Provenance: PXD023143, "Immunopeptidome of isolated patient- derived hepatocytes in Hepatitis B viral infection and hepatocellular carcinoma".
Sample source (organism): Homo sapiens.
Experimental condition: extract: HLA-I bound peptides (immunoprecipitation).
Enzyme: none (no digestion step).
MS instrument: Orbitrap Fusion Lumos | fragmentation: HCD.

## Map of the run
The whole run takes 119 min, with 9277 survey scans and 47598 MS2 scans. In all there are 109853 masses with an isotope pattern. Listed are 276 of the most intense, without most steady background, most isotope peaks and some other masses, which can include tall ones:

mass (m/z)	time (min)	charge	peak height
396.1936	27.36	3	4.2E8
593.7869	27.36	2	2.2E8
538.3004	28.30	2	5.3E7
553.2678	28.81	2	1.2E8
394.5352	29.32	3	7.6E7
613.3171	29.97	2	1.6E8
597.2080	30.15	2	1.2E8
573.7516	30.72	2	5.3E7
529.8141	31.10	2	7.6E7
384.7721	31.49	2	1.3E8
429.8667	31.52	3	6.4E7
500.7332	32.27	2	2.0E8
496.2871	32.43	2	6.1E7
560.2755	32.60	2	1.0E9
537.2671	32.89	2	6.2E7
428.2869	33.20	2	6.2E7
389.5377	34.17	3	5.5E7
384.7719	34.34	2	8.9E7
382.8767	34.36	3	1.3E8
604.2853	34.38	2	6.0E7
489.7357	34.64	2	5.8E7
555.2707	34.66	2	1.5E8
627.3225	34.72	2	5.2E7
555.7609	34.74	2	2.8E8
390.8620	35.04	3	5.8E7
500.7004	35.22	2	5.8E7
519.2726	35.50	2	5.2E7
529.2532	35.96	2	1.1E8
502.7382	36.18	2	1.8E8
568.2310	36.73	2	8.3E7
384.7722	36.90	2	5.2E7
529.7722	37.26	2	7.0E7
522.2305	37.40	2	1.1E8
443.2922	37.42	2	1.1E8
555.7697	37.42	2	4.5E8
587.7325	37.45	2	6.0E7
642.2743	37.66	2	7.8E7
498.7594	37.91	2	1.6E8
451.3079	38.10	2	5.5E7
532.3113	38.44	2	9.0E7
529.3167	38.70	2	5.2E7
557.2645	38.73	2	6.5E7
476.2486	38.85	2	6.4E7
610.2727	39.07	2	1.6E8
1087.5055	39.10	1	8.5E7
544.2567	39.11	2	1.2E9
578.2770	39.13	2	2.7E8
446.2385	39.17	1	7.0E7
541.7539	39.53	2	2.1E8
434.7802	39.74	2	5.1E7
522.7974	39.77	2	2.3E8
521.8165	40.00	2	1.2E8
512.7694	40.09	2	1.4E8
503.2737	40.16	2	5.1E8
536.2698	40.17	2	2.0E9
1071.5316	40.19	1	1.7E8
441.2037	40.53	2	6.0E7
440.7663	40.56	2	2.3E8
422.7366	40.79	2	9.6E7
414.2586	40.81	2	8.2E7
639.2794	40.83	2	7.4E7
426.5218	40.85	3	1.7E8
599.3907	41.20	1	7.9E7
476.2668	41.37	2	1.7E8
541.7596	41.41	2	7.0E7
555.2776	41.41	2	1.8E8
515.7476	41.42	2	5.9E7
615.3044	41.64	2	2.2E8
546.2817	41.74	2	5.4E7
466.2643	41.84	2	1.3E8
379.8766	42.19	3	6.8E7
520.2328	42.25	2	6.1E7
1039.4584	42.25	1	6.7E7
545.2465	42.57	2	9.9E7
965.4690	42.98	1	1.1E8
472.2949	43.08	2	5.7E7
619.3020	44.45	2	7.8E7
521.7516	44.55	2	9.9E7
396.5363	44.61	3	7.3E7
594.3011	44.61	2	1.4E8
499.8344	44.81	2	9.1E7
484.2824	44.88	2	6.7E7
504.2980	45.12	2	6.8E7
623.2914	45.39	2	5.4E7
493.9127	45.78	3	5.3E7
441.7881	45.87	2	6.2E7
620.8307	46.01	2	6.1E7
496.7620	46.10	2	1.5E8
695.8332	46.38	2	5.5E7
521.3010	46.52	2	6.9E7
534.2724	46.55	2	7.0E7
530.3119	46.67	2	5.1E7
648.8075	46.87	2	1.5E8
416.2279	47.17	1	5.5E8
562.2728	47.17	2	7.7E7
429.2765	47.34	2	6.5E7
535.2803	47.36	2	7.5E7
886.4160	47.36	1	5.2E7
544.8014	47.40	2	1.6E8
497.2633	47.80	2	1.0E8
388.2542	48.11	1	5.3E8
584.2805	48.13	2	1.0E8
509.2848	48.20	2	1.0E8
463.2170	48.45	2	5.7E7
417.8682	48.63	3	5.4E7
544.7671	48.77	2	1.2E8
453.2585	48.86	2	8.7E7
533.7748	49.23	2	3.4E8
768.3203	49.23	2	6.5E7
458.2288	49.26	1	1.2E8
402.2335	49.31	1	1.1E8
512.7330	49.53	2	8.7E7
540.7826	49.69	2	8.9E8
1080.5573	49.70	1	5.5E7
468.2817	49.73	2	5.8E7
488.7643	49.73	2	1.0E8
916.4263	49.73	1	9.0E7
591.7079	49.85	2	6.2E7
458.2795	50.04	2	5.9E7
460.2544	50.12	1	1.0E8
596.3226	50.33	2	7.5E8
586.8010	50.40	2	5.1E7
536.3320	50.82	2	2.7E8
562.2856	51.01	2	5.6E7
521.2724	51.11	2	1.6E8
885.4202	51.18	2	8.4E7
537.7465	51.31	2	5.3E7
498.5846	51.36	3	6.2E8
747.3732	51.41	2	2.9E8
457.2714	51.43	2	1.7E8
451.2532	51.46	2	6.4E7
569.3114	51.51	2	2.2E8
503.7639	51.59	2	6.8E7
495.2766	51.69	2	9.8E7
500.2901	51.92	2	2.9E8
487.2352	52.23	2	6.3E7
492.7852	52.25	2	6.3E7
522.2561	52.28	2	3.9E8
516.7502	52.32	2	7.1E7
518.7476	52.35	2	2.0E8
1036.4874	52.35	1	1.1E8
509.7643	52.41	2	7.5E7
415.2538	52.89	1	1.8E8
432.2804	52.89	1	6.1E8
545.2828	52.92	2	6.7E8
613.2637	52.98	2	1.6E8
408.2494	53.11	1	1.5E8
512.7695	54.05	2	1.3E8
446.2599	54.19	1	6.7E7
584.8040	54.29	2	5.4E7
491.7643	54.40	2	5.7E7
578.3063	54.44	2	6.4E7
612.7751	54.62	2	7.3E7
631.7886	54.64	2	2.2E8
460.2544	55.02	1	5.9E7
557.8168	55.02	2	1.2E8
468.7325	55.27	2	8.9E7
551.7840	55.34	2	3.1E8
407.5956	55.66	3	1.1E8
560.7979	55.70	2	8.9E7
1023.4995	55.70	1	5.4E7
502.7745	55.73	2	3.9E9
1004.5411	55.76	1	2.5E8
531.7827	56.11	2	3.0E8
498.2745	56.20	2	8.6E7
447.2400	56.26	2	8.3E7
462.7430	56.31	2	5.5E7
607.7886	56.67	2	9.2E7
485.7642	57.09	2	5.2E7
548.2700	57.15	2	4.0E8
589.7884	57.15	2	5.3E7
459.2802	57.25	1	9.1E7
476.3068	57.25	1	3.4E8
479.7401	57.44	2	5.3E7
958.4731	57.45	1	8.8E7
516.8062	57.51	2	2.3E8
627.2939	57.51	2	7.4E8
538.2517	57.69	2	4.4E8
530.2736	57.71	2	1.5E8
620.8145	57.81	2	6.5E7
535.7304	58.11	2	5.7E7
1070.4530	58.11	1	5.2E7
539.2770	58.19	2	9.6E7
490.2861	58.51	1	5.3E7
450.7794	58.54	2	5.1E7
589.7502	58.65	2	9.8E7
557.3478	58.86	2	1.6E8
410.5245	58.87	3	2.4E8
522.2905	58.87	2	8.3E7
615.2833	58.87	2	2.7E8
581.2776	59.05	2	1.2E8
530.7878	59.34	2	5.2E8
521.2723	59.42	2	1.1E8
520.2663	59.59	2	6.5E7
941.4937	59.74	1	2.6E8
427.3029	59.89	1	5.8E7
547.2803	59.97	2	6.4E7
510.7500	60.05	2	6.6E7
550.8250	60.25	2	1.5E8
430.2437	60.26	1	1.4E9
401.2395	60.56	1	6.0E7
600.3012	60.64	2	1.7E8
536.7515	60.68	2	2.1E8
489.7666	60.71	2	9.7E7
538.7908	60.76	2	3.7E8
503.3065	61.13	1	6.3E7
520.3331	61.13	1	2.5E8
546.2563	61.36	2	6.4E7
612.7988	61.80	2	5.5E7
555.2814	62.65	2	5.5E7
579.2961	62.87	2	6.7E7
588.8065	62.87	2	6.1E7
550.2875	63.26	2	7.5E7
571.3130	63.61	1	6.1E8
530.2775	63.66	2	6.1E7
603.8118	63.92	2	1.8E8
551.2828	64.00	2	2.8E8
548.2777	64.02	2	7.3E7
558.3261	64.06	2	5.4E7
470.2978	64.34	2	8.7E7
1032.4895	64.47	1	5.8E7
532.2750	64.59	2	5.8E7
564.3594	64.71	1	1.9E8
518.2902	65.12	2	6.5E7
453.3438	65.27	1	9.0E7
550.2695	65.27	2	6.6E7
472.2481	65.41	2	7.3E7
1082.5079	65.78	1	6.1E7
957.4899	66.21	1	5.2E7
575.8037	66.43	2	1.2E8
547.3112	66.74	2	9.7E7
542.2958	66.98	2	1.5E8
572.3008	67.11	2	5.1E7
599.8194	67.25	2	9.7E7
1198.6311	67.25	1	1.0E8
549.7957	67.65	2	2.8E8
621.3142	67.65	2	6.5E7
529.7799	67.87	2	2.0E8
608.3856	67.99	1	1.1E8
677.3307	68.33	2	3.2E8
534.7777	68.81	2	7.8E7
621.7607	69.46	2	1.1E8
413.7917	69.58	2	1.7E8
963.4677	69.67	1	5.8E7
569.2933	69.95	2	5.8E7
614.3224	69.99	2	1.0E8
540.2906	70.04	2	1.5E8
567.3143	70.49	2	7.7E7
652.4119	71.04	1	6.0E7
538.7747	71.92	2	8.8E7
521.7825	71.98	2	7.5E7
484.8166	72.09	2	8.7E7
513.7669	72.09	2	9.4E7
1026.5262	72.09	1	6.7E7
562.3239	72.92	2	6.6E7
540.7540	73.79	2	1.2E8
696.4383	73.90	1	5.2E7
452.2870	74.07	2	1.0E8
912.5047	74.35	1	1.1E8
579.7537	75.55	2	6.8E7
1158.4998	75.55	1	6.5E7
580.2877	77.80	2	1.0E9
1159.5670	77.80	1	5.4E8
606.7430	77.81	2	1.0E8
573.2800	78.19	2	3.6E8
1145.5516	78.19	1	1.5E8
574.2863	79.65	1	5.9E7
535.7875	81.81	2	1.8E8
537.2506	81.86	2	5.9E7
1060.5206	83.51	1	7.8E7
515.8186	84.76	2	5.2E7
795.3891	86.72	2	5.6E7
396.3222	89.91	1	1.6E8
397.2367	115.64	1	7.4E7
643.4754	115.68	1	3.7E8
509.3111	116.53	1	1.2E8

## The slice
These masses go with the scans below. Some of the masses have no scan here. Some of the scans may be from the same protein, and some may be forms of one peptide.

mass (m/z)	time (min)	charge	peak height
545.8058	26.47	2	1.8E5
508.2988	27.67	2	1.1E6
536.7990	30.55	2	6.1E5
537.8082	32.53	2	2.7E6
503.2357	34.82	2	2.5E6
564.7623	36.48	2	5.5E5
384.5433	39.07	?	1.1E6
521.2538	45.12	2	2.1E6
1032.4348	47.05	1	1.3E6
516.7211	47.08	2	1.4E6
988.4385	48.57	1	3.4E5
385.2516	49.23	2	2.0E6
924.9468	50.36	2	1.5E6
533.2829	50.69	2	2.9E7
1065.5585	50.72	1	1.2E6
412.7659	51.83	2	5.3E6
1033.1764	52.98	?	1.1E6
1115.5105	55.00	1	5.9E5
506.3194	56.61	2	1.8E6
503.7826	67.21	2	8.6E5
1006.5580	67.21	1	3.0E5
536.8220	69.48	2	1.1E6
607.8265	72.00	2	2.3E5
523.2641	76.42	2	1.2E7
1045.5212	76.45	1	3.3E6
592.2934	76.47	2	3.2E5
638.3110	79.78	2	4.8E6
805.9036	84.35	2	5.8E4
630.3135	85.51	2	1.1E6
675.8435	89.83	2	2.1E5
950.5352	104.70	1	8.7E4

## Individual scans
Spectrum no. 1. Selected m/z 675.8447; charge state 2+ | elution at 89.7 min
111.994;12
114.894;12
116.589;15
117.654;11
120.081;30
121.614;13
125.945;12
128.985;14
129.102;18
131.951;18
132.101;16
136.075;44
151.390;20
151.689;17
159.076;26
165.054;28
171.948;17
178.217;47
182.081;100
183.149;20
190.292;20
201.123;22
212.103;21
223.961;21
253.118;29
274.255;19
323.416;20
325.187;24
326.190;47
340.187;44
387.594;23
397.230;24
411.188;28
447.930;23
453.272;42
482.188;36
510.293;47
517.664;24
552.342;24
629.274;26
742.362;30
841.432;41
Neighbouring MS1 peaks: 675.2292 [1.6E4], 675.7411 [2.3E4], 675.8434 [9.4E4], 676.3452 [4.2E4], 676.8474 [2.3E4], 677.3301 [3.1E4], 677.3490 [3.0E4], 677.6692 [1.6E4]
Shortlist:
#1 SSDPLELVVTGAY 0.95
Ions assigned:
| m/z | ion |
|---|---|
| 182.08 | y1 |
| 136.08 | immonium Y |
| 340.19 | int PLE |
| 453.27 | int PLEL |
| 841.43 | b8 |
| 742.36 | b7 |
| 253.12 | y2 |
| 411.19 | y4 |
| 629.27 | b6 |
| 552.34 | int PLELV |

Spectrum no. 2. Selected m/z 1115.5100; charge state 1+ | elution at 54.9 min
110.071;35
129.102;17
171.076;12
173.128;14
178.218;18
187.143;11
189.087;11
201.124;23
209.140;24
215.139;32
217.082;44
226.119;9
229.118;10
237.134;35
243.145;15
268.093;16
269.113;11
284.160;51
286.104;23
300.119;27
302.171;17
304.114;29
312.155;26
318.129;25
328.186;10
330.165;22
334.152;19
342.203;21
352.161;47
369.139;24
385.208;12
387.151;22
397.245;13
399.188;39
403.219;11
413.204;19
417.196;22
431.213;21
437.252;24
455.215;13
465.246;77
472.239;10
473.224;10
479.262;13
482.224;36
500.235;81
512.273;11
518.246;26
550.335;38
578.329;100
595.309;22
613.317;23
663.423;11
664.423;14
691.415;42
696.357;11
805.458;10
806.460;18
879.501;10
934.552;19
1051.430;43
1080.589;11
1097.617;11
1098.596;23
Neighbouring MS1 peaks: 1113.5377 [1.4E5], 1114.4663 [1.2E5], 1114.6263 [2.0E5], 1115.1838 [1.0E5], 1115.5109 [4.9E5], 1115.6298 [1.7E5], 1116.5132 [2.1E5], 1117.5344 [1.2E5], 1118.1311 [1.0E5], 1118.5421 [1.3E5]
Shortlist:
#1 LTDTSLTDSY 0.99
Ions assigned:
| m/z | ion |
|---|---|
| 500.24 | b5-H2O |
| 215.14 | b2 |
| 518.25 | b5 |
| 613.32 | b6-H2O |
| 330.17 | b3 |
| 431.21 | b4 |
| 302.17 | a3 |
| 269.11 | y2 |
| 187.14 | a2 |
| 403.22 | a4 |

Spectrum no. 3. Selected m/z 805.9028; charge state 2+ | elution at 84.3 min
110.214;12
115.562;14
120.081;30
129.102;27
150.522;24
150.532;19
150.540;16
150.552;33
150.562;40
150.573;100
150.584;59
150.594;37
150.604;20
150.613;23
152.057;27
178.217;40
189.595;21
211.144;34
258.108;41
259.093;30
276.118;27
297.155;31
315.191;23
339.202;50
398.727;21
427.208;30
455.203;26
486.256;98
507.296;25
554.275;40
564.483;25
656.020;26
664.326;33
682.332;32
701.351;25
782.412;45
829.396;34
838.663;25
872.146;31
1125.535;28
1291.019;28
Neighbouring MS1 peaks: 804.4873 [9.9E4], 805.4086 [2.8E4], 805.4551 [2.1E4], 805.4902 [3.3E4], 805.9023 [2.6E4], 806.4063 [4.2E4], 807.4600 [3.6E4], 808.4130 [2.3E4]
Shortlist: unassigned

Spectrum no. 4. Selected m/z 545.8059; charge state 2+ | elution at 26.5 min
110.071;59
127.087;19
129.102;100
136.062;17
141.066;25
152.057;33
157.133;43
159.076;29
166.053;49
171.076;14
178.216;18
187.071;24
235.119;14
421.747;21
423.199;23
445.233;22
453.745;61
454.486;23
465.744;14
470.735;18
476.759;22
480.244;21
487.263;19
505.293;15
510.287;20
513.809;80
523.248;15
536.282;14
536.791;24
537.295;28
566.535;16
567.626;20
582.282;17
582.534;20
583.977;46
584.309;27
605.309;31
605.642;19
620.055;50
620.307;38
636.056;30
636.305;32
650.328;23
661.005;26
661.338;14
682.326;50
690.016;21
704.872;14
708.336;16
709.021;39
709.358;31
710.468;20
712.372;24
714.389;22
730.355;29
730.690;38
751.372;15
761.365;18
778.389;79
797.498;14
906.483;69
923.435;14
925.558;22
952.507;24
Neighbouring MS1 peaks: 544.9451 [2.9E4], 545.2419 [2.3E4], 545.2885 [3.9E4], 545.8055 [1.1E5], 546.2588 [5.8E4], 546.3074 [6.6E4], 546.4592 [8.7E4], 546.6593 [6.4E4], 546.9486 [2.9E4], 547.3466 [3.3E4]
Shortlist:
#1 ALKQRISQM(ox) 0.99
Ions assigned:
| m/z | ion |
|---|---|
| 513.81 | parent-CH4SO^2 |
| 778.39 | y6 |
| 906.48 | y7 |
| 453.75 | y7^2 |
| 166.05 | y1 |
| 157.13 | a2 |
| 537.30 | parent-NH3^2 |
| 650.33 | y5 |
| 714.39 | y6-CH4SO |
| 445.23 | y7-NH3^2 |
| 925.56 | b8 |
| 421.75 | y7-CH4SO^2 |
| 510.29 | y8^2 |
| 710.47 | b6 |
| 761.37 | y6-NH3 |
| 797.50 | b7 |

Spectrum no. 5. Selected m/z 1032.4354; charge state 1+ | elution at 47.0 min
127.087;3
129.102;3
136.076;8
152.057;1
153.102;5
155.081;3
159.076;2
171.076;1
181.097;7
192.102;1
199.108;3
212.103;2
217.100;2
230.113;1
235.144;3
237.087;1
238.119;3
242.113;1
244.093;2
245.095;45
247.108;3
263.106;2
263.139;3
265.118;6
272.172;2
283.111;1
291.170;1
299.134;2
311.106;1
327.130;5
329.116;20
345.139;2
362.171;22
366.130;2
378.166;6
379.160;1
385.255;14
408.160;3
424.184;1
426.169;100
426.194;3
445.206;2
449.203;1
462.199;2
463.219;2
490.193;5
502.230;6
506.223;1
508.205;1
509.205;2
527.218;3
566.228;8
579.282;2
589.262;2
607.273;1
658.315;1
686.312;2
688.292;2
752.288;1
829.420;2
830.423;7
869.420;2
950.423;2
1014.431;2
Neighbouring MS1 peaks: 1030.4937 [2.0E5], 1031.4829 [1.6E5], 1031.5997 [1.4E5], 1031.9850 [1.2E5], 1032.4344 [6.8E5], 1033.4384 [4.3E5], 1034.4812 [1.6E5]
Shortlist:
#1 YVDAGTPM(ox)Y 0.99
Ions assigned:
| m/z | ion |
|---|---|
| 426.17 | y3 |
| 245.10 | int PM(ox) |
| 362.17 | y3-CH4SO |
| 329.12 | y2 |
| 566.23 | y5-H2O |
| 136.08 | immonium Y |
| 181.10 | int TP-H2O |
| 378.17 | b3 |
| 265.12 | y2-CH4SO |
| 235.14 | a2 |
| 527.22 | y4 |
| 408.16 | y3-H2O |
| 263.14 | b2 |
| 199.11 | int TP |
| 217.10 | int PM(ox)-CO |
| 345.14 | int DAGT |
| 463.22 | y4-CH4SO |
| 589.26 | b6-H2O |
| 212.10 | int AGT-H2O |
| 686.31 | b7-H2O |
| 1014.43 | parent-H2O |
| 244.09 | int DAG |
| 509.21 | y4-H2O |
| 159.08 | int GT |
| 230.11 | int AGT |
| 607.27 | b6 |
| 506.22 | b5 |
| 311.11 | y2-H2O |
| 752.29 | y7-H2O |
| 449.20 | b4 |

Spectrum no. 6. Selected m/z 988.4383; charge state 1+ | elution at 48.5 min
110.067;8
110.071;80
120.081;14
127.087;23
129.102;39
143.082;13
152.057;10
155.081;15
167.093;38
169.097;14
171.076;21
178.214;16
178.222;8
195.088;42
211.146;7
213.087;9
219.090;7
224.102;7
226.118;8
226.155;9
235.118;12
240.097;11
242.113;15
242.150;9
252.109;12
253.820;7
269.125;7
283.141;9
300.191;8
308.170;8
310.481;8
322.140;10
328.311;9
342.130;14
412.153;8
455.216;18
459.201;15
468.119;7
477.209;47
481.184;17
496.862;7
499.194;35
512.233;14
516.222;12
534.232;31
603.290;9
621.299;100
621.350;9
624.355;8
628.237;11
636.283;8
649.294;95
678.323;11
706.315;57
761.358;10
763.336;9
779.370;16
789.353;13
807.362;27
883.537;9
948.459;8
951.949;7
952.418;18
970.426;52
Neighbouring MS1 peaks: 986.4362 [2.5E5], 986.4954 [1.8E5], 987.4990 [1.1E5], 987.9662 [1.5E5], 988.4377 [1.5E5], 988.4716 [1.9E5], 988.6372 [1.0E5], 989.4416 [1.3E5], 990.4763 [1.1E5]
Shortlist:
#1 (pyro)-QTELGHGTY 0.99
Ions assigned:
| m/z | ion |
|---|---|
| 621.30 | a6 |
| 649.29 | b6 |
| 110.07 | immonium H |
| 706.32 | b7 |
| 970.43 | parent-H2O |
| 477.21 | y4 |
| 195.09 | int GH |
| 167.09 | int GH-CO |
| 534.23 | y5 |
| 807.36 | b8 |
| 455.22 | b4 |
| 779.37 | a8 |
| 459.20 | y4-H2O |
| 342.13 | b3 |
| 512.23 | b5 |
| 789.35 | b8-H2O |
| 252.11 | int GHG |
| 516.22 | y5-H2O |
| 678.32 | a7 |
| 322.14 | y3-H2O |
| 213.09 | b2 |
| 308.17 | int LGH |

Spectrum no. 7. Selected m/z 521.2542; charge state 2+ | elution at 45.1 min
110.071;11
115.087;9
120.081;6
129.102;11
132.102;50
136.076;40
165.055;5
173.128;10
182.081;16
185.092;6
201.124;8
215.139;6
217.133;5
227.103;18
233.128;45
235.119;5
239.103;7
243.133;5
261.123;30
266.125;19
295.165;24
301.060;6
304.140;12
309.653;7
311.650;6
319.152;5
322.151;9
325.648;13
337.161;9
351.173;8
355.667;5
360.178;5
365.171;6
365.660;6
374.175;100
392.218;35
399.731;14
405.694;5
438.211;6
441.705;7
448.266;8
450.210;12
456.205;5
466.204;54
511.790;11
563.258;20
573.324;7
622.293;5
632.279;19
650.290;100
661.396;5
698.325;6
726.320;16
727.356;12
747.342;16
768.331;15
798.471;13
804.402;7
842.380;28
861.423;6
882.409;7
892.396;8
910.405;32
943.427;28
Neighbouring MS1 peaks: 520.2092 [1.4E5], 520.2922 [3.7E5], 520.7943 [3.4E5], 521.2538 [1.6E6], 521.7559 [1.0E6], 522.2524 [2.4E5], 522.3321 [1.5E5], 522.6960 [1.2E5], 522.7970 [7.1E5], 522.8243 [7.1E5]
Shortlist:
#1 SPHQAEPYL 0.99
Ions assigned:
| m/z | ion |
|---|---|
| 650.29 | b6 |
| 374.18 | b7^2 |
| 466.20 | int HQAE |
| 132.10 | y1 |
| 233.13 | int PY-CO |
| 136.08 | immonium Y |
| 392.22 | y3 |
| 910.41 | b8 |
| 261.12 | int PY |
| 295.17 | y2 |
| 563.26 | int PHQAE |
| 632.28 | b6-H2O |
| 266.13 | int HQ |
| 227.10 | int EP |
| 747.34 | b7 |
| 325.65 | b6^2 |
| 450.21 | b4 |
| 304.14 | b3-H2O |
| 110.07 | immonium H |
| 322.15 | b3 |
| 337.16 | int HQA |
| 892.40 | b8-H2O |
| 882.41 | a8 |
| 365.17 | b7-H2O^2 |
| 365.66 | b7-NH3^2 |
| 185.09 | b2 |
| 622.29 | a6 |
| 235.12 | int PH |
Likely also present: VTDNRAFGY (2+, m/z 521.75): y1 182.08, b2 201.12, y2 239.10, y6 727.36, b7 804.40, y7 842.38, b8 861.42, y8 943.43

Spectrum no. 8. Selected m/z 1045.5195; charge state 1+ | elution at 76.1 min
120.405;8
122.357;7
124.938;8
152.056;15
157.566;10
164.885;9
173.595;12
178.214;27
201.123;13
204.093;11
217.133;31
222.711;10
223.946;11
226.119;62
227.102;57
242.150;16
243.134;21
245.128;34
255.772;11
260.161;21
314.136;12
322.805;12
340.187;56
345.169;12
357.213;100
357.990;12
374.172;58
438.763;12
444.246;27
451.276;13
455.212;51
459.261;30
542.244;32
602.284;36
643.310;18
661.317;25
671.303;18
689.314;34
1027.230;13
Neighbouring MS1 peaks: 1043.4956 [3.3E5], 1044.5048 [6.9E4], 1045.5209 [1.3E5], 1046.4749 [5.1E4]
Shortlist:
#1 FPELDSPQL 0.99
Ions assigned:
| m/z | ion |
|---|---|
| 357.21 | y3 |
| 226.12 | int PQ |
| 374.17 | b3 |
| 227.10 | int PE |
| 340.19 | int PEL |
| 455.21 | int PELD |
| 602.28 | b5 |
| 689.31 | b6 |
| 245.13 | b2 |
| 542.24 | y5-NH3 |
| 217.13 | a2 |
| 444.25 | y4 |
| 661.32 | a6 |
| 260.16 | y2 |
| 243.13 | int EL |
| 671.30 | b6-H2O |
| 242.15 | y2-H2O |

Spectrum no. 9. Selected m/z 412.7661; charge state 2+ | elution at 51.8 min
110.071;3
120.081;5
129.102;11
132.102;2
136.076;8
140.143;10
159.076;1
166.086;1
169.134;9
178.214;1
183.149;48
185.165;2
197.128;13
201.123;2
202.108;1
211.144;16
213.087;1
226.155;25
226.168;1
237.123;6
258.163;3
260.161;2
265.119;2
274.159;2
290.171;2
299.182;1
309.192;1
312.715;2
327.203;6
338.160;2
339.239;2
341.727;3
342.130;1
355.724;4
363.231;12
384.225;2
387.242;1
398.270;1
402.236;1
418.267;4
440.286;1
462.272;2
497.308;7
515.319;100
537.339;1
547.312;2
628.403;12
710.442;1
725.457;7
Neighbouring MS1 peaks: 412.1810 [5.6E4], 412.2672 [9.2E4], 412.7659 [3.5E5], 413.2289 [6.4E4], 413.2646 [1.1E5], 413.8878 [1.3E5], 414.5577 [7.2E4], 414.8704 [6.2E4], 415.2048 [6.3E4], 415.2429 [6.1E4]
Shortlist:
#1 VPIPKTGL 0.95
Ions assigned:
| m/z | ion |
|---|---|
| 515.32 | y5 |
| 183.15 | int PI-CO |
| 226.16 | int PK |
| 211.14 | int PI |
| 197.13 | b2 |
| 628.40 | y6 |
| 363.23 | y7^2 |
| 169.13 | a2 |
| 725.46 | y7 |
| 497.31 | y5-H2O |
| 327.20 | int PKT |
| 418.27 | y4 |
| 258.16 | y5^2 |
| 201.12 | y4-NH3^2 |
| 290.17 | y3 |
| 132.10 | y1 |
| 384.23 | int PKTG |
| 339.24 | int IPK |
| 537.34 | int PIPKT |
| 159.08 | int TG |
| 440.29 | int IPKT |
| 309.19 | int PKT-H2O |

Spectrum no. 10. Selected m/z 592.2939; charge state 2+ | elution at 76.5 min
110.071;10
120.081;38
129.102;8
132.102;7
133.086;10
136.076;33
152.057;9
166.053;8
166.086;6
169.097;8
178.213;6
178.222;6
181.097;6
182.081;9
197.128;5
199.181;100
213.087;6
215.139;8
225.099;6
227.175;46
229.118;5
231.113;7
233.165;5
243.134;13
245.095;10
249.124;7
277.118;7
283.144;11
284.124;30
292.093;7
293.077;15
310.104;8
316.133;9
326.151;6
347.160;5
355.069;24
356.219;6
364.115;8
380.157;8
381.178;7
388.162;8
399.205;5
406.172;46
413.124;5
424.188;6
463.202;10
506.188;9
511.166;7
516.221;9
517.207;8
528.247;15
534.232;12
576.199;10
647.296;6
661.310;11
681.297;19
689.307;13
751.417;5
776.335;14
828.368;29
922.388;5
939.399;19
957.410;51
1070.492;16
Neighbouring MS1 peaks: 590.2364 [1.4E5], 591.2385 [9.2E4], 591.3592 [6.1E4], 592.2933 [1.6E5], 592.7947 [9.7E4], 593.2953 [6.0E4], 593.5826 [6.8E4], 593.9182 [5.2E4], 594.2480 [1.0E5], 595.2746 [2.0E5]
Shortlist:
#1 LLEFFQHSY 0.99
Ions assigned:
| m/z | ion |
|---|---|
| 199.18 | a2 |
| 957.41 | y7 |
| 406.17 | y3 |
| 227.18 | b2 |
| 120.08 | immonium F |
| 136.08 | immonium Y |
| 828.37 | y6 |
| 681.30 | y5 |
| 939.40 | y7-H2O |
| 1070.49 | y8 |
| 243.13 | int LE |
| 534.23 | y4 |
| 110.07 | immonium H |
| 182.08 | y1 |
| 516.22 | y4-H2O |
| 388.16 | y3-H2O |
| 517.21 | y4-NH3 |
| 215.14 | int LE-CO |
| 277.12 | int EF |
| 249.12 | int EF-CO |
| 225.10 | int HS |
| 424.19 | int EFF |
| 356.22 | b3 |

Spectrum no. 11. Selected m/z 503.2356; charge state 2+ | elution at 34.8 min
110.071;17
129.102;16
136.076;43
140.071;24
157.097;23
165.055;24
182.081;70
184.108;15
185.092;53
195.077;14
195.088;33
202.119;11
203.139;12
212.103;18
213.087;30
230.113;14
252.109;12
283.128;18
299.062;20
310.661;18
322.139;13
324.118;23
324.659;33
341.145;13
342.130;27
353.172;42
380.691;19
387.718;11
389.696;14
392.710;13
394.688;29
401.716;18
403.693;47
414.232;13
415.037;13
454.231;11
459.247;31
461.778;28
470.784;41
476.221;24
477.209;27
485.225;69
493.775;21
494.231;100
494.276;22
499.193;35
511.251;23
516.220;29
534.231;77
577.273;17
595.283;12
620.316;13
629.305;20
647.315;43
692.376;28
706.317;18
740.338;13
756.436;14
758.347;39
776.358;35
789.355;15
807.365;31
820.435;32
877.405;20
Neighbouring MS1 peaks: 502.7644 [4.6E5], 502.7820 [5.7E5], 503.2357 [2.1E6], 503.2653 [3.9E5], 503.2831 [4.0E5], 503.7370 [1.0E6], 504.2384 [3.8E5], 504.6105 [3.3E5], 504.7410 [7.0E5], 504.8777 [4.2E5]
Compared with scan 6, the neutral mass is about 17.03 Da heavier. Shared peaks include scan 6's y4 and y5. Moved by the same mass: that scan's b2 to 230.11.
Shortlist:
#1 QTELGHGTY 0.99
Ions assigned:
| m/z | ion |
|---|---|
| 494.23 | parent-H2O^2 |
| 534.23 | y5 |
| 182.08 | y1 |
| 403.69 | b8-H2O^2 |
| 647.32 | y6 |
| 136.08 | immonium Y |
| 353.17 | b7-H2O^2 |
| 758.35 | y7-H2O |
| 776.36 | y7 |
| 195.09 | int GH |
| 324.66 | b6-H2O^2 |
| 807.37 | b8-NH3 |
| 213.09 | b2-NH3 |
| 516.22 | y5-H2O |
| 342.13 | b3-NH3 |
| 477.21 | y4 |
| 511.25 | b5-H2O |
| 629.31 | y6-H2O |
| 877.41 | y8 |
| 706.32 | b7-NH3 |
| 283.13 | y2 |
| 212.10 | b2-H2O |
| 110.07 | immonium H |
| 230.11 | b2 |
| 341.15 | b3-H2O |
| 322.14 | y3-H2O |
| 252.11 | int GHG |
| 202.12 | a2 |
| 454.23 | b4-H2O |

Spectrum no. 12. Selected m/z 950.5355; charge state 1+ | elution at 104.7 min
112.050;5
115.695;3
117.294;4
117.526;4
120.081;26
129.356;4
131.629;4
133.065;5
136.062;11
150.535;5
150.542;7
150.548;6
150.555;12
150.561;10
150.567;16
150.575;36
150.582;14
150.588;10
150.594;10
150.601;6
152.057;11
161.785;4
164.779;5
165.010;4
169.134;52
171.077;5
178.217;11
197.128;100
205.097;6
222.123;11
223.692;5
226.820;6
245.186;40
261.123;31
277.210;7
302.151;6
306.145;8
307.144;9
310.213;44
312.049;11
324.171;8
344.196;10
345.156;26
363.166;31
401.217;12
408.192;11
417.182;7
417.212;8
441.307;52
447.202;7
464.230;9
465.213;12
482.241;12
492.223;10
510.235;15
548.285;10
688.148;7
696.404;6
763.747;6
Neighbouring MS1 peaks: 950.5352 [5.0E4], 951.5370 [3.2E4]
Shortlist:
#1 SAFGFPVIL 0.70
#2 FTNFPVLI 0.15
Different peptides fit this precursor.
Ions assigned (best match):
| m/z | ion |
|---|---|
| 441.31 | y4 |
| 310.21 | int PVI |
| 245.19 | y2 |
| 363.17 | b4 |
| 345.16 | b4-H2O |
| 120.08 | immonium F |
| 510.24 | b5 |
| 482.24 | a5 |
| 401.22 | int GFPV |
| 344.20 | int FPV |
| 492.22 | b5-H2O |
| 306.15 | b3 |
| 302.15 | int GFP |

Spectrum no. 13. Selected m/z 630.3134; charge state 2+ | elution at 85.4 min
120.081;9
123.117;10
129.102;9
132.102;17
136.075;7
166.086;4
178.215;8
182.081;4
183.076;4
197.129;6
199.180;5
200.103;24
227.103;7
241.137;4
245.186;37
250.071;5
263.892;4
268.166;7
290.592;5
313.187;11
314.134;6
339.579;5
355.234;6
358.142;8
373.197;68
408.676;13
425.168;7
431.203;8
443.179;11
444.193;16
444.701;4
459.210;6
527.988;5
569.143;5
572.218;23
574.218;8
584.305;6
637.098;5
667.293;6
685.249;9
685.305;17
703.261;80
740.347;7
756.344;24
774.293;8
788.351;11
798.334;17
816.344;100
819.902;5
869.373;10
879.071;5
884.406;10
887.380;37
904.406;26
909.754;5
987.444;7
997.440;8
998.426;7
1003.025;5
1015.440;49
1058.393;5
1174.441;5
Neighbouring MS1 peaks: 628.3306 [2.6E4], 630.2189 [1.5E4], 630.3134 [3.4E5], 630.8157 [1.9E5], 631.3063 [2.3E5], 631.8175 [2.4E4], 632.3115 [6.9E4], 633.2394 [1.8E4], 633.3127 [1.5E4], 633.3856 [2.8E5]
Shortlist:
#1 MPESEEIAQLL 0.98
Ions assigned:
| m/z | ion |
|---|---|
| 816.34 | b7 |
| 703.26 | b6 |
| 1015.44 | b9 |
| 245.19 | y2 |
| 887.38 | b8 |
| 200.10 | int AQ |
| 572.22 | int PESEE |
| 132.10 | y1 |
| 685.31 | int PESEEI |
| 798.33 | b7-H2O |
| 443.18 | int PESE |
| 313.19 | int IAQ |
| 788.35 | a7 |
| 869.37 | b8-H2O |
| 685.25 | b6-H2O |
| 574.22 | b5 |
| 358.14 | b3 |
| 987.44 | a9 |
| 227.10 | int PE |
| 459.21 | int SEEI |
| 314.13 | int PES |
| 355.23 | y3-H2O |

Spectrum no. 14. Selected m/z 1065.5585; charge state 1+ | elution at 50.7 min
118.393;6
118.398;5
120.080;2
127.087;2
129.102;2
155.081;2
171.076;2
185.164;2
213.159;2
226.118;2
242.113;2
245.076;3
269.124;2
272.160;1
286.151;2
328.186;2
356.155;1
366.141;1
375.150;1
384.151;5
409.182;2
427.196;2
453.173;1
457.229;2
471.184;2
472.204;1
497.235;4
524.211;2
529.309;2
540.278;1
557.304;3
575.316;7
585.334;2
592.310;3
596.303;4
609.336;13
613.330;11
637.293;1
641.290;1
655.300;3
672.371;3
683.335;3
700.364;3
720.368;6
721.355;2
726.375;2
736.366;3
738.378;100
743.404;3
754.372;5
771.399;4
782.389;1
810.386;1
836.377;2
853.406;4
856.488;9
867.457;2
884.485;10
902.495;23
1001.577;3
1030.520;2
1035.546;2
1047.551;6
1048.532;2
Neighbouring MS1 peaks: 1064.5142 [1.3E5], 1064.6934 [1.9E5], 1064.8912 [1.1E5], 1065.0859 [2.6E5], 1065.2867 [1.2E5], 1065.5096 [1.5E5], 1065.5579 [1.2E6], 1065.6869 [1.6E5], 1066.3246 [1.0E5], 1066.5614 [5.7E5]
Shortlist:
#1 VLDERSALY 0.99
Ions assigned:
| m/z | ion |
|---|---|
| 738.38 | y6 |
| 609.34 | y5 |
| 613.33 | b5 |
| 884.49 | b8 |
| 856.49 | a8 |
| 1047.55 | parent-H2O |
| 720.37 | y6-H2O |
| 754.37 | b7-NH3 |
| 771.40 | b7 |
| 853.41 | y7 |
| 596.30 | b5-NH3 |
| 743.40 | a7 |
| 245.08 | int DE |
| 700.36 | b6 |
| 672.37 | a6 |
| 592.31 | y5-NH3 |
| 683.34 | b6-NH3 |
| 328.19 | b3 |
| 867.46 | b8-NH3 |
| 836.38 | y7-NH3 |
| 585.33 | a5 |
| 286.15 | int ER |
| 213.16 | b2 |
| 1048.53 | parent-NH3 |
| 721.36 | y6-NH3 |
| 185.16 | a2 |
| 457.23 | b4 |
| 272.16 | int SAL |

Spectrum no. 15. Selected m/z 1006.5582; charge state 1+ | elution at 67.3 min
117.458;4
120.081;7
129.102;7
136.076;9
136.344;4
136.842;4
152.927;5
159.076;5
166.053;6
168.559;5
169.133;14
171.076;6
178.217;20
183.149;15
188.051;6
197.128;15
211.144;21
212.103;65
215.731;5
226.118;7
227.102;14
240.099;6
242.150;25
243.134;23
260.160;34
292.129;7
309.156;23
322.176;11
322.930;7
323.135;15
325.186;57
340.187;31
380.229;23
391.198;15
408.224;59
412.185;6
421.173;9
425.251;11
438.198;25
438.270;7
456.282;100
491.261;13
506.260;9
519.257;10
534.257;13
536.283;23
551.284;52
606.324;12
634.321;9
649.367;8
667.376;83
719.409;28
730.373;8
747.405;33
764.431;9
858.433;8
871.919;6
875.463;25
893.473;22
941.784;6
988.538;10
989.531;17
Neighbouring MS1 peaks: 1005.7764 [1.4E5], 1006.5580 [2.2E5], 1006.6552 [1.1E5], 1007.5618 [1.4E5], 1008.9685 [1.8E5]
Shortlist:
#1 LPEPNPVQI 0.99
Ions assigned:
| m/z | ion |
|---|---|
| 456.28 | y4 |
| 667.38 | y6 |
| 212.10 | int PN |
| 408.22 | int PNPV |
| 325.19 | int PVQ |
| 551.28 | b5 |
| 260.16 | y2 |
| 747.41 | b7 |
| 340.19 | b3 |
| 719.41 | a7 |
| 875.46 | b8 |
| 242.15 | y2-H2O |
| 438.20 | int PEPN |
| 309.16 | int PNP |
| 536.28 | int PNPVQ |
| 893.47 | y8 |
| 211.14 | b2 |
| 989.53 | parent-NH3 |
| 197.13 | int PV |
| 183.15 | a2 |
| 169.13 | int PV-CO |
| 227.10 | int PE |
| 534.26 | b5-NH3 |
| 988.54 | parent-H2O |
| 634.32 | int PEPNPV |
| 858.43 | b8-NH3 |
| 730.37 | b7-NH3 |
| 438.27 | y4-H2O |

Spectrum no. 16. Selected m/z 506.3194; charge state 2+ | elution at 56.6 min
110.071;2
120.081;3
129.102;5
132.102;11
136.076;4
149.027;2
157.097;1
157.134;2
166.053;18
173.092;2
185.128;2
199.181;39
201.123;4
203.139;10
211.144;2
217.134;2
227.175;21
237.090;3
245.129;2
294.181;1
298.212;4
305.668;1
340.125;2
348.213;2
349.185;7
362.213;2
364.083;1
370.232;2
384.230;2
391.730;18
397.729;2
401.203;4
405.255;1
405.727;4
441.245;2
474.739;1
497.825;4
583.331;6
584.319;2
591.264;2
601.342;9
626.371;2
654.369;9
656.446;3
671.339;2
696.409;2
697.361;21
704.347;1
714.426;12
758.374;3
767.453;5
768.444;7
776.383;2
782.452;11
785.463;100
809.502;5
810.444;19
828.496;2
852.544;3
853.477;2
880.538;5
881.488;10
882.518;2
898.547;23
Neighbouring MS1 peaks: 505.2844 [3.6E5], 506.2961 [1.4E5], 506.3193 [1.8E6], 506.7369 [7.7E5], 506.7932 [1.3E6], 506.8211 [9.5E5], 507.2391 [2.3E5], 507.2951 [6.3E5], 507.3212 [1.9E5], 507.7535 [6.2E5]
Shortlist:
#1 ILAIRQNAL 0.99
Ions assigned:
| m/z | ion |
|---|---|
| 785.46 | y7 |
| 199.18 | a2 |
| 898.55 | y8 |
| 227.18 | b2 |
| 714.43 | y6 |
| 132.10 | y1 |
| 203.14 | y2 |
| 601.34 | y5 |
| 768.44 | y7-NH3 |
| 809.50 | b7 |
| 880.54 | b8 |
| 298.21 | b3 |
| 852.54 | a8 |
| 185.13 | y2-H2O |
| 584.32 | y5-NH3 |
| 405.26 | b7^2 |

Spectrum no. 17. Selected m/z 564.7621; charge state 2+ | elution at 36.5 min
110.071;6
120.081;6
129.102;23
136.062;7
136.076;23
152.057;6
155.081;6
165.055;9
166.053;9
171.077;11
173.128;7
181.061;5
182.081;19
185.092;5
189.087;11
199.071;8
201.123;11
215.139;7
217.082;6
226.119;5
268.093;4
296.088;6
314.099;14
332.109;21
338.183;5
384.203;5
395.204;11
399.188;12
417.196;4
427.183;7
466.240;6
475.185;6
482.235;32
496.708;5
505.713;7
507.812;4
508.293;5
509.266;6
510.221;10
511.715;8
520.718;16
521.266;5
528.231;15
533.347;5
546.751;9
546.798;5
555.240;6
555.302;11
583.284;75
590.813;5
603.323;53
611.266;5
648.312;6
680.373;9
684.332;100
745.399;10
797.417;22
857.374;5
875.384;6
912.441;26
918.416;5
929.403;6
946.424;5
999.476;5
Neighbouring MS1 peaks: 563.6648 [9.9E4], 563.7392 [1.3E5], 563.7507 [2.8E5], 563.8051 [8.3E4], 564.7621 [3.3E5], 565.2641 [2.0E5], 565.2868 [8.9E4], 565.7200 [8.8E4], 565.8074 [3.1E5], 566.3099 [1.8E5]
Shortlist:
#1 ESDLTTSGRY 0.99
Ions assigned:
| m/z | ion |
|---|---|
| 684.33 | y6 |
| 583.28 | y5 |
| 482.24 | y4 |
| 912.44 | y8 |
| 136.08 | immonium Y |
| 797.42 | y7 |
| 332.11 | b3 |
| 182.08 | y1 |
| 528.23 | b5-H2O |
| 314.10 | b3-H2O |
| 189.09 | a2 |
| 395.20 | y3 |
| 199.07 | b2-H2O |
| 215.14 | int LT |
| 427.18 | b4-H2O |
| 217.08 | b2 |
| 338.18 | y2 |
| 999.48 | y9 |
| 417.20 | int SDLT |

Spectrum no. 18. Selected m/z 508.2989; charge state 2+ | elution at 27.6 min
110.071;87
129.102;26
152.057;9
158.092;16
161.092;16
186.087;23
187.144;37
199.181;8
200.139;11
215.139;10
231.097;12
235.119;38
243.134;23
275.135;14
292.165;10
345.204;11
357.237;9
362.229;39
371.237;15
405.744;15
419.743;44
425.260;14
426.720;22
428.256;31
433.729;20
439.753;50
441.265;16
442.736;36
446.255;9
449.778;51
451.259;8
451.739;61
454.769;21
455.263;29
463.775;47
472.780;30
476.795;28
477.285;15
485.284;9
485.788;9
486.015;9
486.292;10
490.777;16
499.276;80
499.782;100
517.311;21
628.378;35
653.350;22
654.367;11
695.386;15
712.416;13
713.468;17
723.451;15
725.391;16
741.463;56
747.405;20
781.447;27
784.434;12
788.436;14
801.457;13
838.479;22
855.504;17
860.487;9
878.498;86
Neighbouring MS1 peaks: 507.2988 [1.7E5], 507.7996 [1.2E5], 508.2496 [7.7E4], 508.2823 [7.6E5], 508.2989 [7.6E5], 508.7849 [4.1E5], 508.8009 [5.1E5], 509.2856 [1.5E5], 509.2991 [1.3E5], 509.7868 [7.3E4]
Shortlist:
#1 TIREKINAA 0.99
Ions assigned:
| m/z | ion |
|---|---|
| 499.78 | parent-NH3^2 |
| 741.46 | b6 |
| 463.78 | b8^2 |
| 419.74 | b7-NH3^2 |
| 362.23 | b6-H2O^2 |
| 187.14 | a2 |
| 628.38 | b5 |
| 428.26 | b7^2 |
| 455.26 | b8-NH3^2 |
| 838.48 | b7-NH3 |
| 454.77 | b8-H2O^2 |
| 855.50 | b7 |
| 713.47 | a6 |
| 161.09 | y2 |
| 371.24 | b3 |
| 723.45 | b6-H2O |
| 275.14 | y3 |
| 801.46 | y7 |
| 784.43 | y7-NH3 |
| 215.14 | b2 |

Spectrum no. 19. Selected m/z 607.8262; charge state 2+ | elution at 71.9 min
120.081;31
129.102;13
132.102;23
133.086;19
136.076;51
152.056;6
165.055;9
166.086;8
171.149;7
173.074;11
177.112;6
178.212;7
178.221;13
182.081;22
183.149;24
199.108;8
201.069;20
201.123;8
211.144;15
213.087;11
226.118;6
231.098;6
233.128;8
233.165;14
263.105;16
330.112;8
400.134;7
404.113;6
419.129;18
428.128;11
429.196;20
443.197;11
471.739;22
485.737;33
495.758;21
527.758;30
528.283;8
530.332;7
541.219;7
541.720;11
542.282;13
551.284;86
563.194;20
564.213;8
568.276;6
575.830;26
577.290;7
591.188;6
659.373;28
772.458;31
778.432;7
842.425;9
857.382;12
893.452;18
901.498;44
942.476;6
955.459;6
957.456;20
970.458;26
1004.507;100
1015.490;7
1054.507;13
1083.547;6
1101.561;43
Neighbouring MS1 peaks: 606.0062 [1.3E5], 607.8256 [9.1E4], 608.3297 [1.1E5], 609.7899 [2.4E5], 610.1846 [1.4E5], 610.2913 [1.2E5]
Shortlist:
#1 LPCEIEREIL 0.99
Ions assigned:
| m/z | ion |
|---|---|
| 1004.51 | y8 |
| 551.28 | y9^2 |
| 901.50 | y7 |
| 1101.56 | y9 |
| 485.74 | b8^2 |
| 772.46 | y6 |
| 659.37 | y5 |
| 970.46 | b8 |
| 183.15 | a2 |
| 132.10 | y1 |
| 201.07 | int PC |
| 211.14 | b2 |
| 542.28 | b9^2 |
| 173.07 | int PC-CO |
| 443.20 | b4 |
| 330.11 | int PCE |
| 530.33 | y4 |
| 1083.55 | b9 |
| 942.48 | a8 |

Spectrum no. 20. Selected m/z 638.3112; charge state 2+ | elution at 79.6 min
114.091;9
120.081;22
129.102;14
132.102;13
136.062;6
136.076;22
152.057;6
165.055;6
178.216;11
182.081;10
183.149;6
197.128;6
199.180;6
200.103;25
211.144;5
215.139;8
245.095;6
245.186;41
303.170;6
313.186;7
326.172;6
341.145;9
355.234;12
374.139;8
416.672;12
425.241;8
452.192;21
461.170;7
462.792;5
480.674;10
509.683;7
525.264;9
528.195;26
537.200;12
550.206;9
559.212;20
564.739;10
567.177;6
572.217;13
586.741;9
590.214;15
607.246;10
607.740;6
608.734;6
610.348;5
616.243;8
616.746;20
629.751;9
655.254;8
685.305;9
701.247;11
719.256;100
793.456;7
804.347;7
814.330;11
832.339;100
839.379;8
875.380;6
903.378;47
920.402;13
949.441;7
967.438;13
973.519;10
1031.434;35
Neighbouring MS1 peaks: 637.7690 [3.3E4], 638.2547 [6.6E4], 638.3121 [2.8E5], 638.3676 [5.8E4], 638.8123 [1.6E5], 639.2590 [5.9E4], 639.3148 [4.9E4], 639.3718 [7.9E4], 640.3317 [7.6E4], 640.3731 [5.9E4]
Against scan 13, this peptide measures about 16.00 Da heavier. The peaks in common include scan 13's y1 and y2. Moved by the same mass: scan 13's b3 to 374.14, b5 to 590.21, b6 to 719.26, b7 to 832.34, b8 to 903.38.
Shortlist:
#1 M(ox)PESEEIAQLL 0.99
Ions assigned:
| m/z | ion |
|---|---|
| 832.34 | b7 |
| 719.26 | b6 |
| 903.38 | b8 |
| 245.19 | y2 |
| 1031.43 | b9 |
| 200.10 | int AQ |
| 590.21 | b5 |
| 132.10 | y1 |
| 967.44 | b9-CH4SO |
| 572.22 | int PESEE |
| 355.23 | y3-H2O |
| 701.25 | b6-H2O |
| 814.33 | b7-H2O |
| 685.31 | int PESEEI |
| 114.09 | y1-H2O |
| 374.14 | b3 |
| 839.38 | b8-CH4SO |
| 655.25 | b6-CH4SO |
| 804.35 | a7 |
| 461.17 | b4 |
| 313.19 | int IAQ |
| 875.38 | a8 |
| 245.10 | b2 |

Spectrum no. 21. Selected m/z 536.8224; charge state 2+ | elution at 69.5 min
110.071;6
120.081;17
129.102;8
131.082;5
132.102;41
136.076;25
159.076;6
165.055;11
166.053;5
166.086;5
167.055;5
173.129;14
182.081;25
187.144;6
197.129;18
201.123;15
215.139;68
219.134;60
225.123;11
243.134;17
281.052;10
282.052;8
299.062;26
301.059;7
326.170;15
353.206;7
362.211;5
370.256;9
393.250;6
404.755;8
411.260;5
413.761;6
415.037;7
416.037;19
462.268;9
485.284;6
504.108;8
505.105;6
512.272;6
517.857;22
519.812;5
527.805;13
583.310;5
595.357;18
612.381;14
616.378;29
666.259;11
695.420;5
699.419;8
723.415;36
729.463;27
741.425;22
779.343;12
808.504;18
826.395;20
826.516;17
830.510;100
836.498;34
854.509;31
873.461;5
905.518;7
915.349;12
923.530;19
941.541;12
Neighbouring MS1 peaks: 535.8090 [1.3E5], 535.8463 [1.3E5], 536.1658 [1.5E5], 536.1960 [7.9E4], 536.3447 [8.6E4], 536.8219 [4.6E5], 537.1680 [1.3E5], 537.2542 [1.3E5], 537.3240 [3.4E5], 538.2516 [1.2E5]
Shortlist:
#1 ELTIRQISL 0.99
Ions assigned:
| m/z | ion |
|---|---|
| 830.51 | y7 |
| 215.14 | a2 |
| 219.13 | y2 |
| 132.10 | y1 |
| 723.42 | b6-H2O |
| 836.50 | b7-H2O |
| 854.51 | b7 |
| 616.38 | y5 |
| 729.46 | y6 |
| 741.43 | b6 |
| 923.53 | b8-H2O |
| 595.36 | b5-H2O |
| 243.13 | b2 |
| 826.52 | a7 |
| 326.17 | b3-H2O |
| 201.12 | y2-H2O |
| 941.54 | b8 |
| 225.12 | b2-H2O |
| 462.27 | b8-H2O^2 |
| 485.28 | int RQIS |
| 362.21 | b6-H2O^2 |

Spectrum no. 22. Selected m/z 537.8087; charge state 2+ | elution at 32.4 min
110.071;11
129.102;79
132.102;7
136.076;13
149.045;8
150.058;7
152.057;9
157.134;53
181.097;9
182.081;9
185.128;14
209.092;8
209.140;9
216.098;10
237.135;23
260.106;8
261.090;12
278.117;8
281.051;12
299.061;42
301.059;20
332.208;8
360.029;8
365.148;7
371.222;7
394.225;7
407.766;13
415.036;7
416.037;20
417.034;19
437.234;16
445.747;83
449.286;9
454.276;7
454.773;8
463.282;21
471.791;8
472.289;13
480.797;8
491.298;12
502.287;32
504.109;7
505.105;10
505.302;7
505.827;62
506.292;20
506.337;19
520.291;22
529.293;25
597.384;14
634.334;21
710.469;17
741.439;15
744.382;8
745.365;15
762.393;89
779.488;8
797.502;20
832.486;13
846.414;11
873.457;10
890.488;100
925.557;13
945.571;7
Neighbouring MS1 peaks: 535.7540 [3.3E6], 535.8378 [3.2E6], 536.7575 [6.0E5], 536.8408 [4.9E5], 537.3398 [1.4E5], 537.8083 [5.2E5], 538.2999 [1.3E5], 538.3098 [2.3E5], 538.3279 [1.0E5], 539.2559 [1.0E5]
Against scan 4, this peptide measures about 15.99 Da lighter. The peaks in common include that scan's b6, b7 and b8. Shifted by that mass, divided by the ion's charge: that scan's y1 to 150.06, y5 to 634.33, y6 to 762.39, y7 to 890.49, y7^2 to 445.75.
Shortlist:
#1 ALKQRISQM 0.99
Ions assigned:
| m/z | ion |
|---|---|
| 890.49 | y7 |
| 762.39 | y6 |
| 445.75 | y7^2 |
| 157.13 | a2 |
| 502.29 | y8^2 |
| 529.29 | parent-NH3^2 |
| 463.28 | b8^2 |
| 634.33 | y5 |
| 797.50 | b7 |
| 710.47 | b6 |
| 437.23 | y7-NH3^2 |
| 745.37 | y6-NH3 |
| 185.13 | b2 |
| 597.38 | b5 |
| 925.56 | b8 |
| 261.09 | y2-NH3 |
| 216.10 | int SQ |
| 873.46 | y7-NH3 |
| 278.12 | y2 |
| 260.11 | y2-H2O |
| 779.49 | b7-H2O |
| 454.77 | b8-NH3^2 |
| 744.38 | y6-H2O |
| 150.06 | y1 |
| 454.28 | b8-H2O^2 |
| 365.15 | y3 |

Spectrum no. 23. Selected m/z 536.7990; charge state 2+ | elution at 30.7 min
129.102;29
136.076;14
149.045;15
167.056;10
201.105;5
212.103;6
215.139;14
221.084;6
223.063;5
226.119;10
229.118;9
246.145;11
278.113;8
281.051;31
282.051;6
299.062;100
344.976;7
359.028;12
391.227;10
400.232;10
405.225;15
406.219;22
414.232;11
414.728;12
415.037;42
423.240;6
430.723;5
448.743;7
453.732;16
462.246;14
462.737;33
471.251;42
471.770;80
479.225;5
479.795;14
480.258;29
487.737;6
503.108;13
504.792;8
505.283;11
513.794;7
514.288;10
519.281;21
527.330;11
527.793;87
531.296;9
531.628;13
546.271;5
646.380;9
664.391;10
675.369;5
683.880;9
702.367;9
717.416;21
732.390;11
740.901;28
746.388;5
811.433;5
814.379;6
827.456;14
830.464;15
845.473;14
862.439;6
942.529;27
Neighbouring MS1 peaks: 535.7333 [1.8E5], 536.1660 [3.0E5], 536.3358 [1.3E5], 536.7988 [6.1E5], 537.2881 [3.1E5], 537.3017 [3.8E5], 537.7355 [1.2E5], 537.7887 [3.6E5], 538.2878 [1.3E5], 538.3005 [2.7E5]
Shortlist:
#1 ELKRHYNL 0.99
Ions assigned:
| m/z | ion |
|---|---|
| 527.79 | parent-H2O^2 |
| 471.25 | b7^2 |
| 462.74 | b7-NH3^2 |
| 405.23 | b6-H2O^2 |
| 830.46 | y6 |
| 827.46 | b6 |
| 462.25 | b7-H2O^2 |
| 215.14 | a2 |
| 136.08 | immonium Y |
| 527.33 | b4 |
| 414.23 | b6^2 |
| 246.15 | y2 |
| 664.39 | b5 |
| 229.12 | y2-NH3 |
| 702.37 | y5 |
| 646.38 | b5-H2O |
| 546.27 | y4 |
Likely also present: MPQAEKEKL (2+, m/z 537.29): y6 717.42, b7 814.38, y7 845.47, y8 942.53

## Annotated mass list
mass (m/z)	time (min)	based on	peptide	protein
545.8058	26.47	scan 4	ALKQRISQM(ox)	PCK1
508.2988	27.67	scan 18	TIREKINAA	CDK5RAP3
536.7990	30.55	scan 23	ELKRHYNL	MCM5
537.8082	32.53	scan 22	ALKQRISQM	PCK1
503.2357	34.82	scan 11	QTELGHGTY	ACOX2
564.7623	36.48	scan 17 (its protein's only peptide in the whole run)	ESDLTTSGRY	PTPN21 (rests on one peptide)
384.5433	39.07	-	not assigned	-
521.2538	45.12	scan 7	SPHQAEPYL	IRF7
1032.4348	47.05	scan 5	YVDAGTPM(ox)Y	AGPAT5
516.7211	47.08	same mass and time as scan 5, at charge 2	YVDAGTPM(ox)Y	AGPAT5
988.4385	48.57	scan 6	(pyro)-QTELGHGTY	ACOX2
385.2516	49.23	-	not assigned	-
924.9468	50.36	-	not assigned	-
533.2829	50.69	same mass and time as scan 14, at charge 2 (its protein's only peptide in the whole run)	VLDERSALY	SASH1 (rests on one peptide)
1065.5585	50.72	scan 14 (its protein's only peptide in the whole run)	VLDERSALY	SASH1 (rests on one peptide)
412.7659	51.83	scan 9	VPIPKTGL	PCK1
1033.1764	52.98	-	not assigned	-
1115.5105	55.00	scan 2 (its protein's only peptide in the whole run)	LTDTSLTDSY	PAN3 (rests on one peptide)
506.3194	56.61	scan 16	ILAIRQNAL	AGPAT5
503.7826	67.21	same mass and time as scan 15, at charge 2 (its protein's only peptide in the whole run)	LPEPNPVQI	RAVER2 (rests on one peptide)
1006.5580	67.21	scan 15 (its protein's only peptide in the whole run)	LPEPNPVQI	RAVER2 (rests on one peptide)
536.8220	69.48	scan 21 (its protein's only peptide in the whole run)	ELTIRQISL	PRR5L (rests on one peptide)
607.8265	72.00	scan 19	LPCEIEREIL	PCK1
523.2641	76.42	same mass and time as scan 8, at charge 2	FPELDSPQL	PARP4
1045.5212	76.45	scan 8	FPELDSPQL	PARP4
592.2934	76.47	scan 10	LLEFFQHSY	ACOX2
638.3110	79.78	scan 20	M(ox)PESEEIAQLL	CDK5RAP3
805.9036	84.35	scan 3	not assigned	-
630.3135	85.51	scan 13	MPESEEIAQLL	CDK5RAP3
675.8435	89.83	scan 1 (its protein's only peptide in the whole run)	SSDPLELVVTGAY	LILRB1 (or a close relative) (rests on one peptide)
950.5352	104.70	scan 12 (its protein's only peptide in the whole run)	SAFGFPVIL (uncertain)	LEPROT, if the peptide is right (rests on one peptide)

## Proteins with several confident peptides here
- Scans 4, 9, 19 and 22: 3 peptides of Phosphoenolpyruvate carboxykinase, cytosolic [GTP] (PCK1, P35558). These scans cover residues 103-110 and 604-622 of its 622 residues.
- Scans 5 and 16: 2 peptides of 1-acyl-sn-glycerol-3-phosphate acyltransferase epsilon (AGPAT5, Q9NUQ2). These scans cover residues 104-112 and 159-167 of its 364 residues.
- Scans 6, 10 and 11: 2 peptides of Peroxisomal acyl-coenzyme A oxidase 2 (ACOX2, Q99424). These scans cover residues 153-161 and 364-372 of its 681 residues.
- Scans 13, 18 and 20: 2 peptides of CDK5 regulatory subunit-associated protein 3 (CDK5RAP3, Q96JB5). These scans cover residues 36-44 and 48-58 of its 506 residues.